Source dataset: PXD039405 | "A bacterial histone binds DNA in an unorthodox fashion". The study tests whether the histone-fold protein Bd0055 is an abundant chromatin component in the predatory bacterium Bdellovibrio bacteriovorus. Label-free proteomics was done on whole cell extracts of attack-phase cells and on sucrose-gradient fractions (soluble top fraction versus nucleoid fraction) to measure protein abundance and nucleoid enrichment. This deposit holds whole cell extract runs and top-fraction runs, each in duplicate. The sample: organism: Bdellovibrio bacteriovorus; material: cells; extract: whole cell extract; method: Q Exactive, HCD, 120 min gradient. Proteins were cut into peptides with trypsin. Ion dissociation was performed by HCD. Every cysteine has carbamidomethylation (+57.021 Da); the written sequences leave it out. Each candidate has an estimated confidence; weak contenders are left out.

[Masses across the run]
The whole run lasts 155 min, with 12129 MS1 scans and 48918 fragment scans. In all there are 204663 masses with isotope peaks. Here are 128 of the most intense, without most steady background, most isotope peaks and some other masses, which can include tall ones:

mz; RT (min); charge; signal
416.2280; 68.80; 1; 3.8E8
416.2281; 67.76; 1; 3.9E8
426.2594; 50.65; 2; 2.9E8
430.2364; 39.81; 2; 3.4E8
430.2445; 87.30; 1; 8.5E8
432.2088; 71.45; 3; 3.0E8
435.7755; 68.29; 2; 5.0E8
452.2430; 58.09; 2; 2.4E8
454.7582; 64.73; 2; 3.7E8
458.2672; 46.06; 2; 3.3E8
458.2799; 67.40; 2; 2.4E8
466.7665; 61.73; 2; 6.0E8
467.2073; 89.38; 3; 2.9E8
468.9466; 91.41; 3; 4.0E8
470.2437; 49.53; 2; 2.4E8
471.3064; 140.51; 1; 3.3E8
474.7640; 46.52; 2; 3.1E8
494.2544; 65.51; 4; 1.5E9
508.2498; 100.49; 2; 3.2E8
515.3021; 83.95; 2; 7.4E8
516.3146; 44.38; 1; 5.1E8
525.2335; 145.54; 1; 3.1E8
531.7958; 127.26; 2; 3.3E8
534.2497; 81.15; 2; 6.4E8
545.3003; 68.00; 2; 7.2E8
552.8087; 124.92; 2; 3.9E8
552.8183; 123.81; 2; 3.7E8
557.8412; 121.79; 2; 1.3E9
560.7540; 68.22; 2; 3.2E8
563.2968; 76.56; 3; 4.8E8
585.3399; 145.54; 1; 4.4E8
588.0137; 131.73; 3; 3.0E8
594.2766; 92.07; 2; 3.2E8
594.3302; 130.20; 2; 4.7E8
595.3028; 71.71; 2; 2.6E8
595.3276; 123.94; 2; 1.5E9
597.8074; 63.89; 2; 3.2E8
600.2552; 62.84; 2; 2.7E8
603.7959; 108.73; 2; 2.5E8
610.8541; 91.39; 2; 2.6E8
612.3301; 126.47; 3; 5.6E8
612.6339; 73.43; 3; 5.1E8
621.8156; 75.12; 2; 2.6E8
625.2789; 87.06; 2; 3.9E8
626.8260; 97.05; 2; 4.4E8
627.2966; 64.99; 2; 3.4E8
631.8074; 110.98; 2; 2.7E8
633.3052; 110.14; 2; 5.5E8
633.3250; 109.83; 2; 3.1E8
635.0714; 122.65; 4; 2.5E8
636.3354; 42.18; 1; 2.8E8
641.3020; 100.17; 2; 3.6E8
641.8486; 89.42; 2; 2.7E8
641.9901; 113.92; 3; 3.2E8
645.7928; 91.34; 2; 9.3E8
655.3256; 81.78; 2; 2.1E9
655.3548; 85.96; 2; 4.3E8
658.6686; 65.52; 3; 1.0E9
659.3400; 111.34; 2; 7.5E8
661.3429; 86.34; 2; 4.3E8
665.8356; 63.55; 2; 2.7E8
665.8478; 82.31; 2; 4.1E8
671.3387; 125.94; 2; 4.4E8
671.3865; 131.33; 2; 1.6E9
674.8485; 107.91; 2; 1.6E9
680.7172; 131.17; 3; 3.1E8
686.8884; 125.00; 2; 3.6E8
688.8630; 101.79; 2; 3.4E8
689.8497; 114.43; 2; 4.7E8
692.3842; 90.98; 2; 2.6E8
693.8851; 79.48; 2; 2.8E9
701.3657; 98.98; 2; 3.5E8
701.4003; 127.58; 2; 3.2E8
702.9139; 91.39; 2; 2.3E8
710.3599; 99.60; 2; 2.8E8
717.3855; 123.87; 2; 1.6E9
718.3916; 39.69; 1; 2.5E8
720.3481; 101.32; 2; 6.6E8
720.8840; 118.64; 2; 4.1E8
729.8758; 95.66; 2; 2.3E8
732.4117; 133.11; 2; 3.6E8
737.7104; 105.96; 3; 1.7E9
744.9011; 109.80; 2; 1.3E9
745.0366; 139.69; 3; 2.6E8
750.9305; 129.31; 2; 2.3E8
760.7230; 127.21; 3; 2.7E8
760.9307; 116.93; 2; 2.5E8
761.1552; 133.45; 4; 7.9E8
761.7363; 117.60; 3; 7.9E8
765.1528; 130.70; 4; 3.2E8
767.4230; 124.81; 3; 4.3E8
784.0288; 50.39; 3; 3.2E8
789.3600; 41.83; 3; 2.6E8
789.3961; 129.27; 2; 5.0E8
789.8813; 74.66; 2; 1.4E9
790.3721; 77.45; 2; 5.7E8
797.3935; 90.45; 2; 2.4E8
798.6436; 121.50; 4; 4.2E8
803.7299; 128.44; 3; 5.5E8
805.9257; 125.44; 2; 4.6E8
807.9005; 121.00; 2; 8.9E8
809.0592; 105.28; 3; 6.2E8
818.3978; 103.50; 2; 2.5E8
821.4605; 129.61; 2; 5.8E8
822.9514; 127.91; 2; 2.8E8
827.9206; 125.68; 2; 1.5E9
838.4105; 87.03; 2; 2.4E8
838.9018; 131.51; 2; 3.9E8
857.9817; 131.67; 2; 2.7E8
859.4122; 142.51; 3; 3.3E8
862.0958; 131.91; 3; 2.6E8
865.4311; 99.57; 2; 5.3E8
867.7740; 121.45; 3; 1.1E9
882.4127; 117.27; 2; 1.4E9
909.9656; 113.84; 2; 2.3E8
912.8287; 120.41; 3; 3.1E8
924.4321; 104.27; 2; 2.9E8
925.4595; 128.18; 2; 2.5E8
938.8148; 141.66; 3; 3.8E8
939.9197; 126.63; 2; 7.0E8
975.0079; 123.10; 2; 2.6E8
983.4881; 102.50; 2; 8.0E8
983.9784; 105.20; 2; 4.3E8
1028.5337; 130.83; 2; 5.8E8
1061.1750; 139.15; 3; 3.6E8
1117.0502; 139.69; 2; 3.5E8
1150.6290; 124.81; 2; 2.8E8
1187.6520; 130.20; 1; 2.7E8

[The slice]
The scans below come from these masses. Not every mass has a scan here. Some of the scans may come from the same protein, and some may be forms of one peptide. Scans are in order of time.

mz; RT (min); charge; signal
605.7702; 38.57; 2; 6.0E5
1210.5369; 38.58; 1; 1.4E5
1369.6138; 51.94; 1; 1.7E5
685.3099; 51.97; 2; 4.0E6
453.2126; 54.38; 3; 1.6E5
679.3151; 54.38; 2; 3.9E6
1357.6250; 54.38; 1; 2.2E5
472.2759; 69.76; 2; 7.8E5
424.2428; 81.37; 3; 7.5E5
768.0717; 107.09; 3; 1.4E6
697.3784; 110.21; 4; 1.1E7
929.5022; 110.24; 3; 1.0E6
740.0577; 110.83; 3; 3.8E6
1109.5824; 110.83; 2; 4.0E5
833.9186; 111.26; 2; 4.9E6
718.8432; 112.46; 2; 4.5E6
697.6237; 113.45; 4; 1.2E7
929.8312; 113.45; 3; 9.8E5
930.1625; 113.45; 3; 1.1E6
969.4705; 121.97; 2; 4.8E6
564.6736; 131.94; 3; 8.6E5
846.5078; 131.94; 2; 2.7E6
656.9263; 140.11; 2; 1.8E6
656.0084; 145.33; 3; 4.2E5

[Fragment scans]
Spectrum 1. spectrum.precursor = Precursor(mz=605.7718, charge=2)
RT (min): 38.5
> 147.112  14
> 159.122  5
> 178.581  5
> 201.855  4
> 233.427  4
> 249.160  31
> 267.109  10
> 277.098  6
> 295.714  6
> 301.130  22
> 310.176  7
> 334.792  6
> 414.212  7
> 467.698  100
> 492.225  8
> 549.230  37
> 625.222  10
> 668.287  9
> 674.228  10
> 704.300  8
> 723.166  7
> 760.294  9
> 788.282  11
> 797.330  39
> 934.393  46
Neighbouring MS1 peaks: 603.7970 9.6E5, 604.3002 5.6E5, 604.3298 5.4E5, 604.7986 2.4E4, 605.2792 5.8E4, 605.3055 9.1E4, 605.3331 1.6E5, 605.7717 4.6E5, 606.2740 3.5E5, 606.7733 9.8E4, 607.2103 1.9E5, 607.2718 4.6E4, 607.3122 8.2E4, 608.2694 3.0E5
Likeliest peptide: IYHEDENYK
Estimated probability: 99%
Protein: Uncharacterized protein (Bd2043, Q6MLG8)
Fragment matches: 467.70 y(7)^2+, 934.39 y(7), 797.33 y(6), 549.23 y(8)^2+, 249.16 a(2), 301.13 int(YH), 147.11 y(1), 267.11 int(HE), 668.29 y(5), 414.21 b(3), 310.18 y(2)

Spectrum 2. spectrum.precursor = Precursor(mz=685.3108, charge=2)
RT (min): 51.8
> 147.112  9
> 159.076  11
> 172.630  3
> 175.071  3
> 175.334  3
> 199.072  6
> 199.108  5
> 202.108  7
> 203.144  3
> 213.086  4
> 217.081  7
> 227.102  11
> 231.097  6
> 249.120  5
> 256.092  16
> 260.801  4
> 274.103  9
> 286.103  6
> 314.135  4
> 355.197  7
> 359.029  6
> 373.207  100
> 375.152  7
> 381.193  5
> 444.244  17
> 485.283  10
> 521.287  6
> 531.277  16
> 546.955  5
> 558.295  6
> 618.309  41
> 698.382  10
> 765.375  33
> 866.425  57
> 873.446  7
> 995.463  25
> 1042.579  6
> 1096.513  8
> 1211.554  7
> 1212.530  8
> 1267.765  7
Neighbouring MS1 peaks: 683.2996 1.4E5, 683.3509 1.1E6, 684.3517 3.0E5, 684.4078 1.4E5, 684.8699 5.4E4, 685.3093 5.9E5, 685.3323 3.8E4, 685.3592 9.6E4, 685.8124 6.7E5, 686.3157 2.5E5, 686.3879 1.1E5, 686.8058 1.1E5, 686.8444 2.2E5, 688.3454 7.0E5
Likeliest peptide: ASDTETFSSAPEK
Estimated probability: 98%
Protein: Uncharacterized protein (Bd2043, Q6MLG8)
Fragment matches: 373.21 y(3), 866.43 y(8), 618.31 y(6), 765.38 y(7), 995.46 y(9), 444.24 y(4), 531.28 y(5), 256.09 b(3)-18, 227.10 int(PE), 159.08 b(2), 147.11 y(1), 274.10 b(3), 1096.51 y(10), 375.15 b(4), 355.20 y(3)-18, 217.08 int(DT), 231.10 int(TE), 199.07 int(DT-18), 199.11 int(PE-28), 213.09 int(TE-18), 175.07 int(SS)

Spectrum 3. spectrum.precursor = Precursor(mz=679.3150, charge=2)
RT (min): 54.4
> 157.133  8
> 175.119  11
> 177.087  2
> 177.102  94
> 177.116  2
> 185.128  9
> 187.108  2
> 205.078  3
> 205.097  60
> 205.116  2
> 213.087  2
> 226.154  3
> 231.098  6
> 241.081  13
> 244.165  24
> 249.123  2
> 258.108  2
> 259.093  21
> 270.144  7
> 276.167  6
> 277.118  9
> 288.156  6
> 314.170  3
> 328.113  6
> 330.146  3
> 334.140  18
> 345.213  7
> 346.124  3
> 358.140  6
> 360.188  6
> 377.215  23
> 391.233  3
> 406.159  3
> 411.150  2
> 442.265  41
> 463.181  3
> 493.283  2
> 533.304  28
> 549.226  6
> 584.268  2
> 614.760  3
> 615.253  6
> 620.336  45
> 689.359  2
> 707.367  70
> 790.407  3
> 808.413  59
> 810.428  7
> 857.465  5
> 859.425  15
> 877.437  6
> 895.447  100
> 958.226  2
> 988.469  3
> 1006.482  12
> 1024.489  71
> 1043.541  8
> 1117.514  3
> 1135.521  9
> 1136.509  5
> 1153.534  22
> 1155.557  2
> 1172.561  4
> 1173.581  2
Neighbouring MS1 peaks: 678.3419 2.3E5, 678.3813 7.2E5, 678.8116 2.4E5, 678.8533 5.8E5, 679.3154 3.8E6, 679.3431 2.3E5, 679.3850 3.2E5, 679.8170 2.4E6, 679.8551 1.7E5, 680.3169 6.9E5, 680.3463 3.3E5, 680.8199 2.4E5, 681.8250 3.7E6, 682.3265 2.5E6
Likeliest peptide: GFEESTSSGVTTR
Estimated probability: 99%
Protein: Uncharacterized protein (Bd2043, Q6MLG8)
Fragment matches: 895.45 y(9), 177.10 a(2), 1024.49 y(10), 707.37 y(7), 205.10 b(2), 808.41 y(8), 620.34 y(6), 533.30 y(5), 377.22 y(3), 1153.53 y(11), 259.09 int(EE), 334.14 b(3), 241.08 int(EE-18), 1006.48 y(10)-18, 175.12 y(1), 1135.52 y(11)-18, 277.12 int(FE), 877.44 y(9)-18, 231.10 int(EE-28), 360.19 y(3)-17, 328.11 int(EES-18), 276.17 y(2), 1136.51 y(11)-17, 790.41 y(8)-18, 346.12 int(EES), 463.18 b(4), 406.16 int(FEE), 249.12 int(FE-28), 689.36 y(7)-18
Further peaks fit a co-eluting peptide: IAEGESNTLPPTK, 2+, precursor 678.85. Ions: 185.13 b(2), 314.17 b(3), 345.21 y(3), 442.27 y(4), 1043.54 y(10)

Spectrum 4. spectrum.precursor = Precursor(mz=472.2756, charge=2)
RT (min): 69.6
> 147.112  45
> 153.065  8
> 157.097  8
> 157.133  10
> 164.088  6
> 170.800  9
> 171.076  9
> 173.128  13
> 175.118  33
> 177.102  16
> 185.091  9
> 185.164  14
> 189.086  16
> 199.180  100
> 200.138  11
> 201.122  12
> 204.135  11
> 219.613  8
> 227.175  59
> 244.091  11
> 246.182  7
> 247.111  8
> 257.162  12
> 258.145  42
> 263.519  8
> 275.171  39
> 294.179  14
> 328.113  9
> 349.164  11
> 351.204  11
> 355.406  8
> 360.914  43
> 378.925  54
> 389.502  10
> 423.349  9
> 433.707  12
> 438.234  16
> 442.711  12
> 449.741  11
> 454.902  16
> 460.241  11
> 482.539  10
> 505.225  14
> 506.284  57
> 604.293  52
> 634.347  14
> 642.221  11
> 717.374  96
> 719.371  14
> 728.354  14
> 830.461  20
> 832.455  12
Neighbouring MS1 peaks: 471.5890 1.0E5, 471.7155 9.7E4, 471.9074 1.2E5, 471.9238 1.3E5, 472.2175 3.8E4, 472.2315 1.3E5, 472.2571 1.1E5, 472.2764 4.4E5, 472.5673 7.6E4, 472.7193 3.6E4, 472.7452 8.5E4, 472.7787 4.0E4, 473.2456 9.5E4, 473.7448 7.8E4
Likeliest peptide: ILIVDDQK
Estimated probability: 99%
Protein: Two-component system sensor histidine kinase/response regulator, hybrid ('one-component system') (afsQ, Q6MHL4)
Fragment matches: 199.18 a(2), 717.37 y(6), 227.18 b(2), 604.29 y(5), 147.11 y(1), 258.15 y(2)-17, 275.17 y(2), 830.46 y(7), 505.23 y(4), 257.16 y(2)-18, 244.09 int(DQ)

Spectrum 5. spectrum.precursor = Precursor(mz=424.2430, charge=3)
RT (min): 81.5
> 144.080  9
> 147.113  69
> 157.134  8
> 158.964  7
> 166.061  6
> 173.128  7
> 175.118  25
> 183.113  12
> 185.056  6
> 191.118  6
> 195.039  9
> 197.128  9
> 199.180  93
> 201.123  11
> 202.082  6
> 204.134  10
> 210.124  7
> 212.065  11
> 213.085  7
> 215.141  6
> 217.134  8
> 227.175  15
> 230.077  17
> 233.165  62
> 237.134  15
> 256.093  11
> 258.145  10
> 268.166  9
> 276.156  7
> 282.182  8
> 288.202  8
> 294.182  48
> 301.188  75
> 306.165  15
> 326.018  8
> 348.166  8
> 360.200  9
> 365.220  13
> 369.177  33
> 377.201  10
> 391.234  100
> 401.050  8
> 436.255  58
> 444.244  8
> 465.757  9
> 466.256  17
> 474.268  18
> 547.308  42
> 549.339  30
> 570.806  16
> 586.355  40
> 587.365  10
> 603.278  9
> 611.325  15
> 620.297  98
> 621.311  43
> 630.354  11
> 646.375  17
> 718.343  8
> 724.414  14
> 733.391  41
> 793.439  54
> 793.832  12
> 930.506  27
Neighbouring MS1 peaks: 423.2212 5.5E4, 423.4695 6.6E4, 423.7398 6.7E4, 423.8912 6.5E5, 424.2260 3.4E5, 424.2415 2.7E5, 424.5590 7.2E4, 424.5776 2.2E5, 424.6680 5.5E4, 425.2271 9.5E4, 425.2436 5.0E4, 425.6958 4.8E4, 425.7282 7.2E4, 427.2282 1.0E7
Likeliest peptide: IQVHFVGLTEK
Estimated probability: 99%
Protein: Two-component system sensor histidine kinase/response regulator, hybrid ('one-component system') (afsQ, Q6MHL4)
Fragment matches: 147.11 y(1), 793.44 y(7), 547.31 y(5), 930.51 y(8), 646.38 y(6), 570.81 y(10)-17^2+, 237.13 y(4)-17^2+, 724.41 b(6), 258.15 y(2)-18, 377.20 y(3), 465.76 y(8)^2+, 276.16 y(2)

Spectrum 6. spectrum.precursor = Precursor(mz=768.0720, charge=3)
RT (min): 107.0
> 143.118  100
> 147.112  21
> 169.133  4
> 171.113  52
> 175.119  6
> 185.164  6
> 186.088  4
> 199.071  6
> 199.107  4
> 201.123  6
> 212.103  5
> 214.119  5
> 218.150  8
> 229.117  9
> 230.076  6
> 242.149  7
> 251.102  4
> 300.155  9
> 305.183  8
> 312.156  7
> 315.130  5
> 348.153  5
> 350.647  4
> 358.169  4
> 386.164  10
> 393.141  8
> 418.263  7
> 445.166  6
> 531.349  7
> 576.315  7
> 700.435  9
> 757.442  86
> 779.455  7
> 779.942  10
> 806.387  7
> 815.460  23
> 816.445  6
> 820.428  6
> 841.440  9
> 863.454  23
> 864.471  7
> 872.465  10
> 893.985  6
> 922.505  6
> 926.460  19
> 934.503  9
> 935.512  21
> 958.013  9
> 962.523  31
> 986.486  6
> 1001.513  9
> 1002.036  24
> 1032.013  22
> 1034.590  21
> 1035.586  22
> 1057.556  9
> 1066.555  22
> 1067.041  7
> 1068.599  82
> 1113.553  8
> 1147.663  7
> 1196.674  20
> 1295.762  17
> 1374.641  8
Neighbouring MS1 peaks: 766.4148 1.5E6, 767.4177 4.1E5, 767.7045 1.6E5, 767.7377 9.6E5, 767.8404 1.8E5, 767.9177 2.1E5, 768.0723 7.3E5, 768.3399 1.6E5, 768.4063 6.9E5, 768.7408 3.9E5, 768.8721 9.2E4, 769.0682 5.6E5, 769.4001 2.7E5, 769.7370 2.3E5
Likeliest peptide: GIESGANDYVVKPVDPELLSAK via the M+1 peak
Estimated probability: 99%
Protein: Two-component system sensor histidine kinase/response regulator, hybrid ('one-component system') (afsQ, Q6MHL4)
Fragment matches: 143.12 a(2), 757.44 y(7), 1068.60 y(10), 171.11 b(2), 147.11 y(1), 1196.67 y(11), 1295.76 y(12), 872.47 y(8), 300.16 b(3), 1001.51 y(19)^2+, 1057.56 y(20)-17^2+, 958.01 y(18)^2+, 305.18 y(3), 393.14 int(NDY), 218.15 y(2), 312.16 int(PVD), 779.46 y(14)^2+, 418.26 y(4), 531.35 y(5), 230.08 int(ND), 201.12 y(2)-17, 893.99 y(16)^2+, 186.09 int(AN)

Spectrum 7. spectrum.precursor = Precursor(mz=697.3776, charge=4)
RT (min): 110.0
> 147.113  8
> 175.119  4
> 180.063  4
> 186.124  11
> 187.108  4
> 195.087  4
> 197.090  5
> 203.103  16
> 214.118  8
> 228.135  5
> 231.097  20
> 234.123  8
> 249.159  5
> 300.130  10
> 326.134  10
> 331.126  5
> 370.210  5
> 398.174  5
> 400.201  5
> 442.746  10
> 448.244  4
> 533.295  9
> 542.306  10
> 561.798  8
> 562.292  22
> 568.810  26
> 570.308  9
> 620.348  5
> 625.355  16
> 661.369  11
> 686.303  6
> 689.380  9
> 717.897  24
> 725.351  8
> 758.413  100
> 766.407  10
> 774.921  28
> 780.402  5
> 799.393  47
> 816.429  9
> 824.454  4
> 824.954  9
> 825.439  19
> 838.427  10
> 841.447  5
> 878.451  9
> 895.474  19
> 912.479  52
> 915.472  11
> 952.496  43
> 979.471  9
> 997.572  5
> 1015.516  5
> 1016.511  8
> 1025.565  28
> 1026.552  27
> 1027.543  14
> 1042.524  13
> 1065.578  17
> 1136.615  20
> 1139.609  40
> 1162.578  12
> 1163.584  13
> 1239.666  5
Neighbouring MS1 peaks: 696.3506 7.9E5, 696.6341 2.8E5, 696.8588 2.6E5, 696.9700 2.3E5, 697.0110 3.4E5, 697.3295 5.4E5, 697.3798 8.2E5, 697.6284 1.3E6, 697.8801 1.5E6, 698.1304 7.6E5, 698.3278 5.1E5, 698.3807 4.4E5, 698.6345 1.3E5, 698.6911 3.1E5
Likeliest peptide: IGEIRDDILNVNGGAIALGHPVGATGTR
Estimated probability: 99%
Protein: Acetyl-CoA acyltransferase (Bd1835, Q6MM13)
Fragment matches: 758.41 y(8), 912.48 b(8), 799.39 b(7), 952.50 y(10), 1139.61 b(10), 774.92 y(17)^2+, 1025.57 b(9), 568.81 y(12)^2+, 717.90 y(16)^2+, 562.29 y(6), 1136.62 y(12), 895.47 y(9), 1065.58 y(11), 625.36 y(13)^2+, 661.37 y(7), 186.12 int(NV-28), 766.41 y(17)-17^2+, 300.13 int(NGGA), 689.38 y(15)^2+, 570.31 b(10)^2+, 878.45 y(9)-17, 533.30 y(11)^2+, 214.12 int(NV), 561.80 b(10)-17^2+, 228.14 int(LN), 997.57 a(9), 400.20 b(7)^2+, 175.12 y(1), 824.45 y(18)^2+, 195.09 int(GH), 448.24 y(9)^2+

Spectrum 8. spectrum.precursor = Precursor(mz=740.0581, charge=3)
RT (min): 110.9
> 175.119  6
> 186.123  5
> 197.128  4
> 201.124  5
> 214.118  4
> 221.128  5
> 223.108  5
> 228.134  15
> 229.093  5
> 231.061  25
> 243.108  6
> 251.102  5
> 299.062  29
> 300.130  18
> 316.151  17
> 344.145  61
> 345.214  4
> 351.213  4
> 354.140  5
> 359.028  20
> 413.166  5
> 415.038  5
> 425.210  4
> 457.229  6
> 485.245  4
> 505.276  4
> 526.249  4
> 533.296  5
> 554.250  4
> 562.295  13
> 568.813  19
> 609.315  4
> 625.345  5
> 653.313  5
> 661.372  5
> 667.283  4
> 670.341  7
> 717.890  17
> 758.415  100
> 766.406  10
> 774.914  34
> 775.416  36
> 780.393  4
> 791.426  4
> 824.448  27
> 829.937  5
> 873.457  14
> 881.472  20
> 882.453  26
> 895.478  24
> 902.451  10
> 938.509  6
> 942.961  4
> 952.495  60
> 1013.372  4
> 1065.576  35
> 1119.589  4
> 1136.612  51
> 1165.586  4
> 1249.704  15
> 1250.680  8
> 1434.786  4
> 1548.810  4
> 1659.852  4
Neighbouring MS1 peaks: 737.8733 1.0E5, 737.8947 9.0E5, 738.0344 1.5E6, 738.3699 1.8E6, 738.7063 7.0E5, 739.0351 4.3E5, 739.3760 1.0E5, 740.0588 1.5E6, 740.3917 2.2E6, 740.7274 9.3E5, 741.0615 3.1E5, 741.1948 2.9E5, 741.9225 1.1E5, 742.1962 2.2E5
Compared with scan 7, the neutral mass is about 568.33 Da lighter. The peaks in common include that scan's y(11), y(11)^2+, y(12), y(12)^2+, y(13)^2+, y(16)^2+, y(17)^2+ and y(18)^2+. Moved by the same mass: that scan's b(7) to 231.06 (b(2) here), b(8) to 344.15 (b(3) here), b(9) to 457.23 (b(4) here).
Likeliest peptide: DDILNVNGGAIALGHPVGATGTR
Estimated probability: 99%
Protein: Acetyl-CoA acyltransferase (Bd1835, Q6MM13)
Fragment matches: 758.42 y(8), 344.15 b(3), 952.50 y(10), 1136.61 y(12), 775.42 y(17)^2+ isotope, 1065.58 y(11), 774.91 y(17)^2+, 824.45 y(18)^2+, 231.06 b(2), 895.48 y(9), 881.47 y(19)^2+, 568.81 y(12)^2+, 300.13 int(NGGA), 316.15 a(3), 717.89 y(16)^2+, 1249.70 y(13), 228.13 int(LN), 562.30 y(6), 766.41 y(17)-17^2+, 670.34 b(6), 457.23 b(4), 175.12 y(1), 533.30 y(11)^2+, 653.31 b(6)-17, 229.09 int(NGG), 625.35 y(13)^2+, 186.12 int(NV-28), 661.37 y(7), 1119.59 y(12)-17, 1548.81 y(17), 197.13 int(PV), 1434.79 y(16), 214.12 int(NV), 554.25 b(5)-17, 505.28 y(5)

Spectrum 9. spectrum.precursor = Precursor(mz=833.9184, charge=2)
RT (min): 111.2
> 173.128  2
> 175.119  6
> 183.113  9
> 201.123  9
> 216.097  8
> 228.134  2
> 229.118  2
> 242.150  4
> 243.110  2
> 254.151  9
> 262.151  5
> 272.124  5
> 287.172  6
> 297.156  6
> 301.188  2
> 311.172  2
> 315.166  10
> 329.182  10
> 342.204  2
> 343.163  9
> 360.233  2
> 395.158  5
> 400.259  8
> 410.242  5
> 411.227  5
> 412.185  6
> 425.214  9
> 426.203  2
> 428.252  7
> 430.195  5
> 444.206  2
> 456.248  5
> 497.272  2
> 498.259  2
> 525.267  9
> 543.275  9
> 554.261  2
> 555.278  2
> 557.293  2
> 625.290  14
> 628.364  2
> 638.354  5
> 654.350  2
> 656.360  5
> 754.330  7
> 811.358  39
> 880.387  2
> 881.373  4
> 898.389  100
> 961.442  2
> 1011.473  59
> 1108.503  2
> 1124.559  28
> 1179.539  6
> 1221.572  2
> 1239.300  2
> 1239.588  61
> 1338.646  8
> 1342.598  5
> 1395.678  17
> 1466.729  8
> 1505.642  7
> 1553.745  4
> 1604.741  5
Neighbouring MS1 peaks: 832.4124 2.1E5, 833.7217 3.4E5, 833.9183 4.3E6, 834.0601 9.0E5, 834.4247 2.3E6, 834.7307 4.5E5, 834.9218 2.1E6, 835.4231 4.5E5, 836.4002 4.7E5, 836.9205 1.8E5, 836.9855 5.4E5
Likeliest peptide: LSAGVDLLSGEAEYSR
Estimated probability: 99%
Protein: Uncharacterized protein (Bd2043, Q6MLG8)
Fragment matches: 898.39 y(8), 1239.59 y(11), 1011.47 y(9), 811.36 y(7), 1124.56 y(10), 1395.68 y(13), 625.29 y(5), 329.18 b(4), 315.17 int(SAGV), 543.28 b(6), 254.15 b(3)-18, 183.11 b(2)-18, 201.12 b(2), 343.16 int(AGVD), 525.27 b(6)-18, 425.21 y(3), 400.26 a(5), 216.10 int(SAG), 1338.65 y(12), 754.33 y(6), 428.25 b(5), 175.12 y(1), 272.12 int(GVD), 656.36 b(7), 262.15 y(2), 410.24 b(5)-18, 638.35 b(7)-18, 881.37 y(8)-17, 1553.75 y(15), 1221.57 y(11)-18, 628.36 a(7), 880.39 y(8)-18, 342.20 int(DLL), 301.19 a(4), 173.13 a(2), 229.12 int(DL), 311.17 b(4)-18, 554.26 y(4), 228.13 int(AGV)

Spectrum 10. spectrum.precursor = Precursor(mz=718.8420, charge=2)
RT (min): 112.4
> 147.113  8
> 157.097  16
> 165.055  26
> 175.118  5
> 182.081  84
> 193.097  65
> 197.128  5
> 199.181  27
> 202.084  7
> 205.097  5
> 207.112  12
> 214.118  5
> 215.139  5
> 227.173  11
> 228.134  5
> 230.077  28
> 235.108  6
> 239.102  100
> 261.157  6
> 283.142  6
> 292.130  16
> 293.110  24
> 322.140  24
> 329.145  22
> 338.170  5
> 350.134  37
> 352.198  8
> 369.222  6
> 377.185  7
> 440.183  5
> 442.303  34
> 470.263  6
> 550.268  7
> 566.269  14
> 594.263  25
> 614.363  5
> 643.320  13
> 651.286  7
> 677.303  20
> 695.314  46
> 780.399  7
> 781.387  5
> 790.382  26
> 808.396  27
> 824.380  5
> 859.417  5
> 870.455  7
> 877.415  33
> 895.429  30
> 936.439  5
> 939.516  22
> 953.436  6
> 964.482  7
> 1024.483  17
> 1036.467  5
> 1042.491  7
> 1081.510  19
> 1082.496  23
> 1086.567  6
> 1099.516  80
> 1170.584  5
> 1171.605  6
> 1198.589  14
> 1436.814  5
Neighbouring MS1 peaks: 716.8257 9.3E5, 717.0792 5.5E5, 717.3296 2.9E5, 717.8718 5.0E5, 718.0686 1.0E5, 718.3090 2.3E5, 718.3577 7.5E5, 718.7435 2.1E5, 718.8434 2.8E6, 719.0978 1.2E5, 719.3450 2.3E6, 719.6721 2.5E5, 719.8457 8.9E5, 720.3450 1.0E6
Likeliest peptide: NDVQHTLSFGVGY
Estimated probability: 99%
Protein: Uncharacterized protein (Bd2043, Q6MLG8)
Fragment matches: 239.10 y(2), 182.08 y(1), 1099.52 b(10), 695.31 b(6), 877.42 b(8)-18, 895.43 b(8), 230.08 b(2), 808.40 b(7), 790.38 b(7)-18, 594.26 b(5), 1082.50 b(10)-17, 329.15 b(3), 677.30 b(6)-18, 1081.51 b(10)-18, 1024.48 b(9)-18, 157.10 int(GV), 292.13 int(SFG), 566.27 a(5), 1198.59 b(11), 207.11 int(SF-28), 352.20 int(HTL), 377.19 y(4)-18, 1042.49 b(9), 550.27 b(10)^2+, 780.40 a(7), 202.08 a(2), 235.11 int(SF), 440.18 b(4)-17, 1170.58 a(11), 338.17 y(3), 214.12 int(GVG), 228.13 int(VQ), 215.14 int(TL), 205.10 int(FG), 197.13 int(TL-18)

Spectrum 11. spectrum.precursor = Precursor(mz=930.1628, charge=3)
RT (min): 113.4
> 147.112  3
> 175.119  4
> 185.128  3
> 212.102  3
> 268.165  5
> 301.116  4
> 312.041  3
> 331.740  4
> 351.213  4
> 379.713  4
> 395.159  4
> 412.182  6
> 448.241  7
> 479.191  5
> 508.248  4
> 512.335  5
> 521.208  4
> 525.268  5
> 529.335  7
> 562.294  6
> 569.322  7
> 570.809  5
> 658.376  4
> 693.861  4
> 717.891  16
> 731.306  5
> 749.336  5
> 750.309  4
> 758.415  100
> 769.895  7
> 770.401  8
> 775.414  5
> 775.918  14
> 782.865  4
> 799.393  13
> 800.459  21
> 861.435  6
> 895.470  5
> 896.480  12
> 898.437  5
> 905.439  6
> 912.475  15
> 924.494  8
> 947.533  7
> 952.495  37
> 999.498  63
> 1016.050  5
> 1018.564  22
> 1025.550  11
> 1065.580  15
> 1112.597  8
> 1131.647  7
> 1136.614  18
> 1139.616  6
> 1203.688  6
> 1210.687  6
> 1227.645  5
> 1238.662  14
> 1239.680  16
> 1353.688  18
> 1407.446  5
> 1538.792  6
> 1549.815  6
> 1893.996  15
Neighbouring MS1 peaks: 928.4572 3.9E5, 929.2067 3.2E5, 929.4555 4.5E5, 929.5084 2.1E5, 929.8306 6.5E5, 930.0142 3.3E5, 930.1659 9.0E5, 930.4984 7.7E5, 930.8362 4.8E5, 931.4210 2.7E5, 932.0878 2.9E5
Likeliest peptide: IGEIRDDILNVN(deam)GGAIALGHPVGATGTR via the M+1 peak
Estimated probability: 90%
Protein: Acetyl-CoA acyltransferase (Bd1835, Q6MM13)
Fragment matches: 758.42 y(8), 952.50 y(10), 1136.61 y(12), 1353.69 b(12), 717.89 y(16)^2+, 1065.58 y(11), 912.48 b(8), 775.92 y(17)^2+ isotope, 1238.66 b(11), 799.39 b(7), 896.48 y(9) isotope, 1025.55 b(9), 770.40 b(15)^2+ isotope, 769.90 b(15)^2+, 448.24 y(9)^2+, 1549.82 y(17), 1538.79 b(15), 1139.62 b(10), 562.29 y(6), 895.47 y(9), 775.41 y(17)^2+, 175.12 y(1), 379.71 y(8)^2+, 301.12 int(N(deam)GGA), 185.13 int(AI)

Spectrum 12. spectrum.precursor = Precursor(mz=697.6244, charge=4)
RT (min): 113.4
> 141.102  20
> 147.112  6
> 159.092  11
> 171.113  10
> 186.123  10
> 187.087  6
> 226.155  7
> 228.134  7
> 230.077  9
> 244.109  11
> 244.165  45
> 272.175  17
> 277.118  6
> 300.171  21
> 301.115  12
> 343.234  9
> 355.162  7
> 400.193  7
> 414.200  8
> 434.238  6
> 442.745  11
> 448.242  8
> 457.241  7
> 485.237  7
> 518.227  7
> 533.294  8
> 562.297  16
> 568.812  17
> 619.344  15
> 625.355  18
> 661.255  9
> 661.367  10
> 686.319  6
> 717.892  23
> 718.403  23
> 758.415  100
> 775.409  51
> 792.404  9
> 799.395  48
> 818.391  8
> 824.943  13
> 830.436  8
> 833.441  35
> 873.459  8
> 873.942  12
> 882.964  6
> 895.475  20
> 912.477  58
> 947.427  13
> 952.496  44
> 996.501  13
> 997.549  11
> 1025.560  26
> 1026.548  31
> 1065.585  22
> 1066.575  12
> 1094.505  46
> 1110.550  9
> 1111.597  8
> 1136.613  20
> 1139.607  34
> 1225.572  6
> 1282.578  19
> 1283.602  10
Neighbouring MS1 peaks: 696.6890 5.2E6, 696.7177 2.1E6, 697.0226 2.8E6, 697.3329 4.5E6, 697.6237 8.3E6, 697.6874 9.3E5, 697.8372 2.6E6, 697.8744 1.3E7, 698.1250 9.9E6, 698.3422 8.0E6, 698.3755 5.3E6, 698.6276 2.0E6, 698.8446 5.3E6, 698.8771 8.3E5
Against scan 7, this peptide measures about 0.99 Da heavier. Recurring here: scan 7's y(9)^2+, y(10), y(11), y(11)^2+, y(12), y(12)^2+, y(13)^2+ and y(16)^2+. Moved by the same mass, divided by the ion's charge: that scan's y(17)^2+ to 775.41, y(18)^2+ to 824.94.
Likeliest peptide: IGEIRDDILNVN(deam)GGAIALGHPVGATGTR
Estimated probability: 98%
Protein: Acetyl-CoA acyltransferase (Bd1835, Q6MM13)
Fragment matches: 758.42 y(8), 912.48 b(8), 775.41 y(17)^2+, 799.40 b(7), 952.50 y(10), 1139.61 b(10), 1025.56 b(9), 717.89 y(16)^2+, 1065.59 y(11), 1136.61 y(12), 895.48 y(9), 625.36 y(13)^2+, 568.81 y(12)^2+, 562.30 y(6), 824.94 y(18)^2+, 301.12 int(N(deam)GGA), 661.37 y(7), 171.11 b(2), 230.08 int(N(deam)GG), 533.29 y(11)^2+, 873.46 y(19)-17^2+, 448.24 y(9)^2+, 228.13 int(LN), 434.24 y(4)

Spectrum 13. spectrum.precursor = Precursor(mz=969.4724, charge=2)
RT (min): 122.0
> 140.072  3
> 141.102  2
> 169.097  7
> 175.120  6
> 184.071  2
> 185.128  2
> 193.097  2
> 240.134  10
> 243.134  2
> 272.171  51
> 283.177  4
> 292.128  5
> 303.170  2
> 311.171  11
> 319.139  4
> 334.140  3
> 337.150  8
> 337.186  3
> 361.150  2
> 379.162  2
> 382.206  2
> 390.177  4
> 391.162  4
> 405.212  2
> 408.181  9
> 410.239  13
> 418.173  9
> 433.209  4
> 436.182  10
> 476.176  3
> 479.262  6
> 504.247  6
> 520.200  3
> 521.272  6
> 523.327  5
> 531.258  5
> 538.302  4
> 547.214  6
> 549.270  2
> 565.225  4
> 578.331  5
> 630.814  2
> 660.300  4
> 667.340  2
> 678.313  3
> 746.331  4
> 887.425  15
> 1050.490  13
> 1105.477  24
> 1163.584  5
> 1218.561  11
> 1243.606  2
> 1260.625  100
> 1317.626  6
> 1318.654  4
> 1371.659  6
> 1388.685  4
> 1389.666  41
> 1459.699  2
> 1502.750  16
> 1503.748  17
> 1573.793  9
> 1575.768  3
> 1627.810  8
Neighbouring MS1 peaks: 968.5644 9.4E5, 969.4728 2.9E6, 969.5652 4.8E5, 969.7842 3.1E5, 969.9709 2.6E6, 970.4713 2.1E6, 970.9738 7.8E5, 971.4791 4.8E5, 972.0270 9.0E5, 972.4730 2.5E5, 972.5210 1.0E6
Likeliest peptide: GSGYAIEPLYGYETVYR
Estimated probability: 99%
Protein: Uncharacterized protein (Bd2043, Q6MLG8)
Fragment matches: 1260.63 y(10), 1389.67 y(11), 1503.75 y(12) isotope, 1502.75 y(12), 887.43 y(7), 1050.49 y(8), 436.18 b(5), 1573.79 y(13), 418.17 b(5)-18, 175.12 y(1), 1371.66 y(11)-18, 521.27 y(4)-17, 531.26 b(6)-18, 1163.58 y(9), 292.13 int(GYA), 660.30 b(7)-18, 538.30 y(4), 678.31 b(7), 243.13 int(IE), 185.13 int(AI), 405.21 int(GYAI), 379.16 int(SGYA), 667.34 y(5), 1243.61 y(10)-17, 184.07 b(3)-18, 549.27 b(6), 630.81 y(10)^2+

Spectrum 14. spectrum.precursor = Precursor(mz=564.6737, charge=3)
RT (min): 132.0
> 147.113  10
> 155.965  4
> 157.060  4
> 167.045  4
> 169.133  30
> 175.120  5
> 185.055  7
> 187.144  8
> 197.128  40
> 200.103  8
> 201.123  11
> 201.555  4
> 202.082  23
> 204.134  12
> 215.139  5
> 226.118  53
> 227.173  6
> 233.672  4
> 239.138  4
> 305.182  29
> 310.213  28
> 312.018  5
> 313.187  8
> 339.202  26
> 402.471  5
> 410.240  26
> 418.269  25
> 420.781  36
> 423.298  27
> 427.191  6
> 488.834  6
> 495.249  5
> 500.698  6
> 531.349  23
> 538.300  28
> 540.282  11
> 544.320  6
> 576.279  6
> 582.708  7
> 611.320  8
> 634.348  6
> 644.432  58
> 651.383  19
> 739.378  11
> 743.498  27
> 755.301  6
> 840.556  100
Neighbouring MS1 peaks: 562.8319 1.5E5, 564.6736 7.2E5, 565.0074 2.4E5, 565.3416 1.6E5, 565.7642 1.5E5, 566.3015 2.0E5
Likeliest peptide: SNPQLAQLPVILLTGK
Estimated probability: 99%
Protein: Two-component system sensor histidine kinase/response regulator, hybrid ('one-component system') (afsQ, Q6MHL4)
Fragment matches: 840.56 y(8), 644.43 y(6), 226.12 int(PQ), 197.13 int(PV), 420.78 y(8)^2+, 169.13 int(PV-28), 305.18 y(3), 310.21 int(LPV), 538.30 int(PQLAQ), 743.50 y(7), 423.30 int(LPVI), 410.24 int(PQLA), 339.20 int(PQL), 418.27 y(4), 202.08 b(2), 531.35 y(5), 651.38 int(PQLAQL), 204.13 y(2), 739.38 b(7), 201.12 y(4)-17^2+, 540.28 b(5), 147.11 y(1), 200.10 int(AQ), 611.32 b(6), 187.14 int(LT-28), 313.19 int(QLA), 185.06 b(2)-17, 427.19 b(4), 227.17 int(IL), 215.14 int(LT)

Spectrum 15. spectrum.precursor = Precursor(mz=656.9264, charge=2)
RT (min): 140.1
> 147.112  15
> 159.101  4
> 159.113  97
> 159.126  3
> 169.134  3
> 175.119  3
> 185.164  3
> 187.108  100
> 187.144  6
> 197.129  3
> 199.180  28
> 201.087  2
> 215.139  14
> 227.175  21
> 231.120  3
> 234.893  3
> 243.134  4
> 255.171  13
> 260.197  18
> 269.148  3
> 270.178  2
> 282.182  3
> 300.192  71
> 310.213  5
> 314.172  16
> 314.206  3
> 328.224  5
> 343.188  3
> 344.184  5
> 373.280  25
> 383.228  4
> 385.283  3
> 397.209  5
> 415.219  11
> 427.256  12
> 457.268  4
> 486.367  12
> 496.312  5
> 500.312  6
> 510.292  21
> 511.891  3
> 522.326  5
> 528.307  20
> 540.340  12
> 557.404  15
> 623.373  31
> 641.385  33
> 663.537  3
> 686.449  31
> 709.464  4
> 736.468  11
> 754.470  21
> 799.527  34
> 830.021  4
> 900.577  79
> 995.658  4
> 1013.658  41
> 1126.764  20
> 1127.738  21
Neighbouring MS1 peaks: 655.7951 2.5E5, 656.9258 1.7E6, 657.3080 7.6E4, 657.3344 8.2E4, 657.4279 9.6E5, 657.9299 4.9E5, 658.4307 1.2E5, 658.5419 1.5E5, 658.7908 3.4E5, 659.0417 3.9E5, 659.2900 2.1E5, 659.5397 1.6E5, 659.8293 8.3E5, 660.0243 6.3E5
Likeliest peptide: SVLLTLEALLIK
Estimated probability: 99%
Protein: Two-component system sensor histidine kinase/response regulator, hybrid ('one-component system') (afsQ, Q6MHL4)
Fragment matches: 187.11 b(2), 159.11 a(2), 900.58 y(8), 300.19 b(3), 1013.66 y(9), 799.53 y(7), 686.45 y(6), 199.18 int(LL-28), 373.28 y(3), 227.18 int(LL), 1126.76 y(10), 260.20 y(2), 314.17 int(LEA), 557.40 y(5), 147.11 y(1), 215.14 int(LT), 486.37 y(4), 427.26 int(LEAL), 415.22 int(TLEA), 187.14 int(LT-28), 328.22 int(LLT), 496.31 b(5)-18, 344.18 int(TLE), 310.21 int(LLT-18), 995.66 y(9)-18, 457.27 int(LTLE), 243.13 int(LE), 197.13 int(LT-18), 282.18 b(3)-18, 201.09 int(EA)

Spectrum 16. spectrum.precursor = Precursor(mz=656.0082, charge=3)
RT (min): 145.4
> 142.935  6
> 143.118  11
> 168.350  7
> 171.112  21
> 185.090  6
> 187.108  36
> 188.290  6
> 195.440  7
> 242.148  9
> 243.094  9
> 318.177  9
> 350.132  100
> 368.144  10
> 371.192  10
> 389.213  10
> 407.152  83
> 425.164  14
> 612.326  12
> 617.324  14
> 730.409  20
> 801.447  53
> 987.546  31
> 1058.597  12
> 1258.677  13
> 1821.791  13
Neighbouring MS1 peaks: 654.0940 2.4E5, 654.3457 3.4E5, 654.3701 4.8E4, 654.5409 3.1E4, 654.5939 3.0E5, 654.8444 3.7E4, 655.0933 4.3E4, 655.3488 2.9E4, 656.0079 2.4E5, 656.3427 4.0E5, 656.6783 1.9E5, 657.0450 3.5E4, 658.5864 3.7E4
Likeliest peptide: no confident match

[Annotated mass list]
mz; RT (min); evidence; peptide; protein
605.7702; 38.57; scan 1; IYHEDENYK; Uncharacterized protein (Q6MLG8)
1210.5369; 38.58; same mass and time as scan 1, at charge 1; IYHEDENYK; Uncharacterized protein (Q6MLG8)
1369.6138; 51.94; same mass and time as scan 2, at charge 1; ASDTETFSSAPEK; Uncharacterized protein (Q6MLG8)
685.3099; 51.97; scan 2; ASDTETFSSAPEK; Uncharacterized protein (Q6MLG8)
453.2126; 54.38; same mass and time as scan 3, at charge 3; GFEESTSSGVTTR; Uncharacterized protein (Q6MLG8)
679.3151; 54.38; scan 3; GFEESTSSGVTTR; Uncharacterized protein (Q6MLG8)
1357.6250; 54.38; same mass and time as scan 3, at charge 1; GFEESTSSGVTTR; Uncharacterized protein (Q6MLG8)
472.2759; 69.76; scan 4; ILIVDDQK; afsQ
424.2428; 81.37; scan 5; IQVHFVGLTEK; afsQ
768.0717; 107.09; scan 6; GIESGANDYVVKPVDPELLSAK via the M+1 peak; afsQ
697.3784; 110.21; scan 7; IGEIRDDILNVNGGAIALGHPVGATGTR; Acetyl-CoA acyltransferase (Q6MM13)
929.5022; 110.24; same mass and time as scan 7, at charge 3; IGEIRDDILNVNGGAIALGHPVGATGTR; Acetyl-CoA acyltransferase (Q6MM13)
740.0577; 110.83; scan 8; DDILNVNGGAIALGHPVGATGTR; Acetyl-CoA acyltransferase (Q6MM13)
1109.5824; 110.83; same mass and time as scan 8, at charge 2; DDILNVNGGAIALGHPVGATGTR; Acetyl-CoA acyltransferase (Q6MM13)
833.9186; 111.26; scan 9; LSAGVDLLSGEAEYSR; Uncharacterized protein (Q6MLG8)
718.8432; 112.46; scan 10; NDVQHTLSFGVGY; Uncharacterized protein (Q6MLG8)
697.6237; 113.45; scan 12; IGEIRDDILNVN(deam)GGAIALGHPVGATGTR; Acetyl-CoA acyltransferase (Q6MM13)
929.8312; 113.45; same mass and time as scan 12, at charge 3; IGEIRDDILNVN(deam)GGAIALGHPVGATGTR; Acetyl-CoA acyltransferase (Q6MM13)
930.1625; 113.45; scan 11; IGEIRDDILNVN(deam)GGAIALGHPVGATGTR via the M+1 peak; Acetyl-CoA acyltransferase (Q6MM13)
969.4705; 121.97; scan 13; GSGYAIEPLYGYETVYR; Uncharacterized protein (Q6MLG8)
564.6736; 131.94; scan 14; SNPQLAQLPVILLTGK; afsQ
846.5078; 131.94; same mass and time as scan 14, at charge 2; SNPQLAQLPVILLTGK; afsQ
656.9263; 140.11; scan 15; SVLLTLEALLIK; afsQ
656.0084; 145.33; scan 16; unknown; -

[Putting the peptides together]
- Scans 1, 2, 3, 9, 10 and 13: 6 peptides of Uncharacterized protein (Bd2043, Q6MLG8). These scans cover residues 28-44, 61-98, 124-136 and 177-189 of its 189 residues.
- Scans 4, 5, 6, 14 and 15: 5 peptides of Two-component system sensor histidine kinase/response regulator, hybrid ('one-component system') (afsQ, Q6MHL4). These scans cover residues 4-23, 70-85, 94-115 and 204-214 of its 229 residues.
- Scans 7, 8, 11 and 12: 2 peptides of Acetyl-CoA acyltransferase (Bd1835, Q6MM13). These scans cover residues 383-410 of its 447 residues.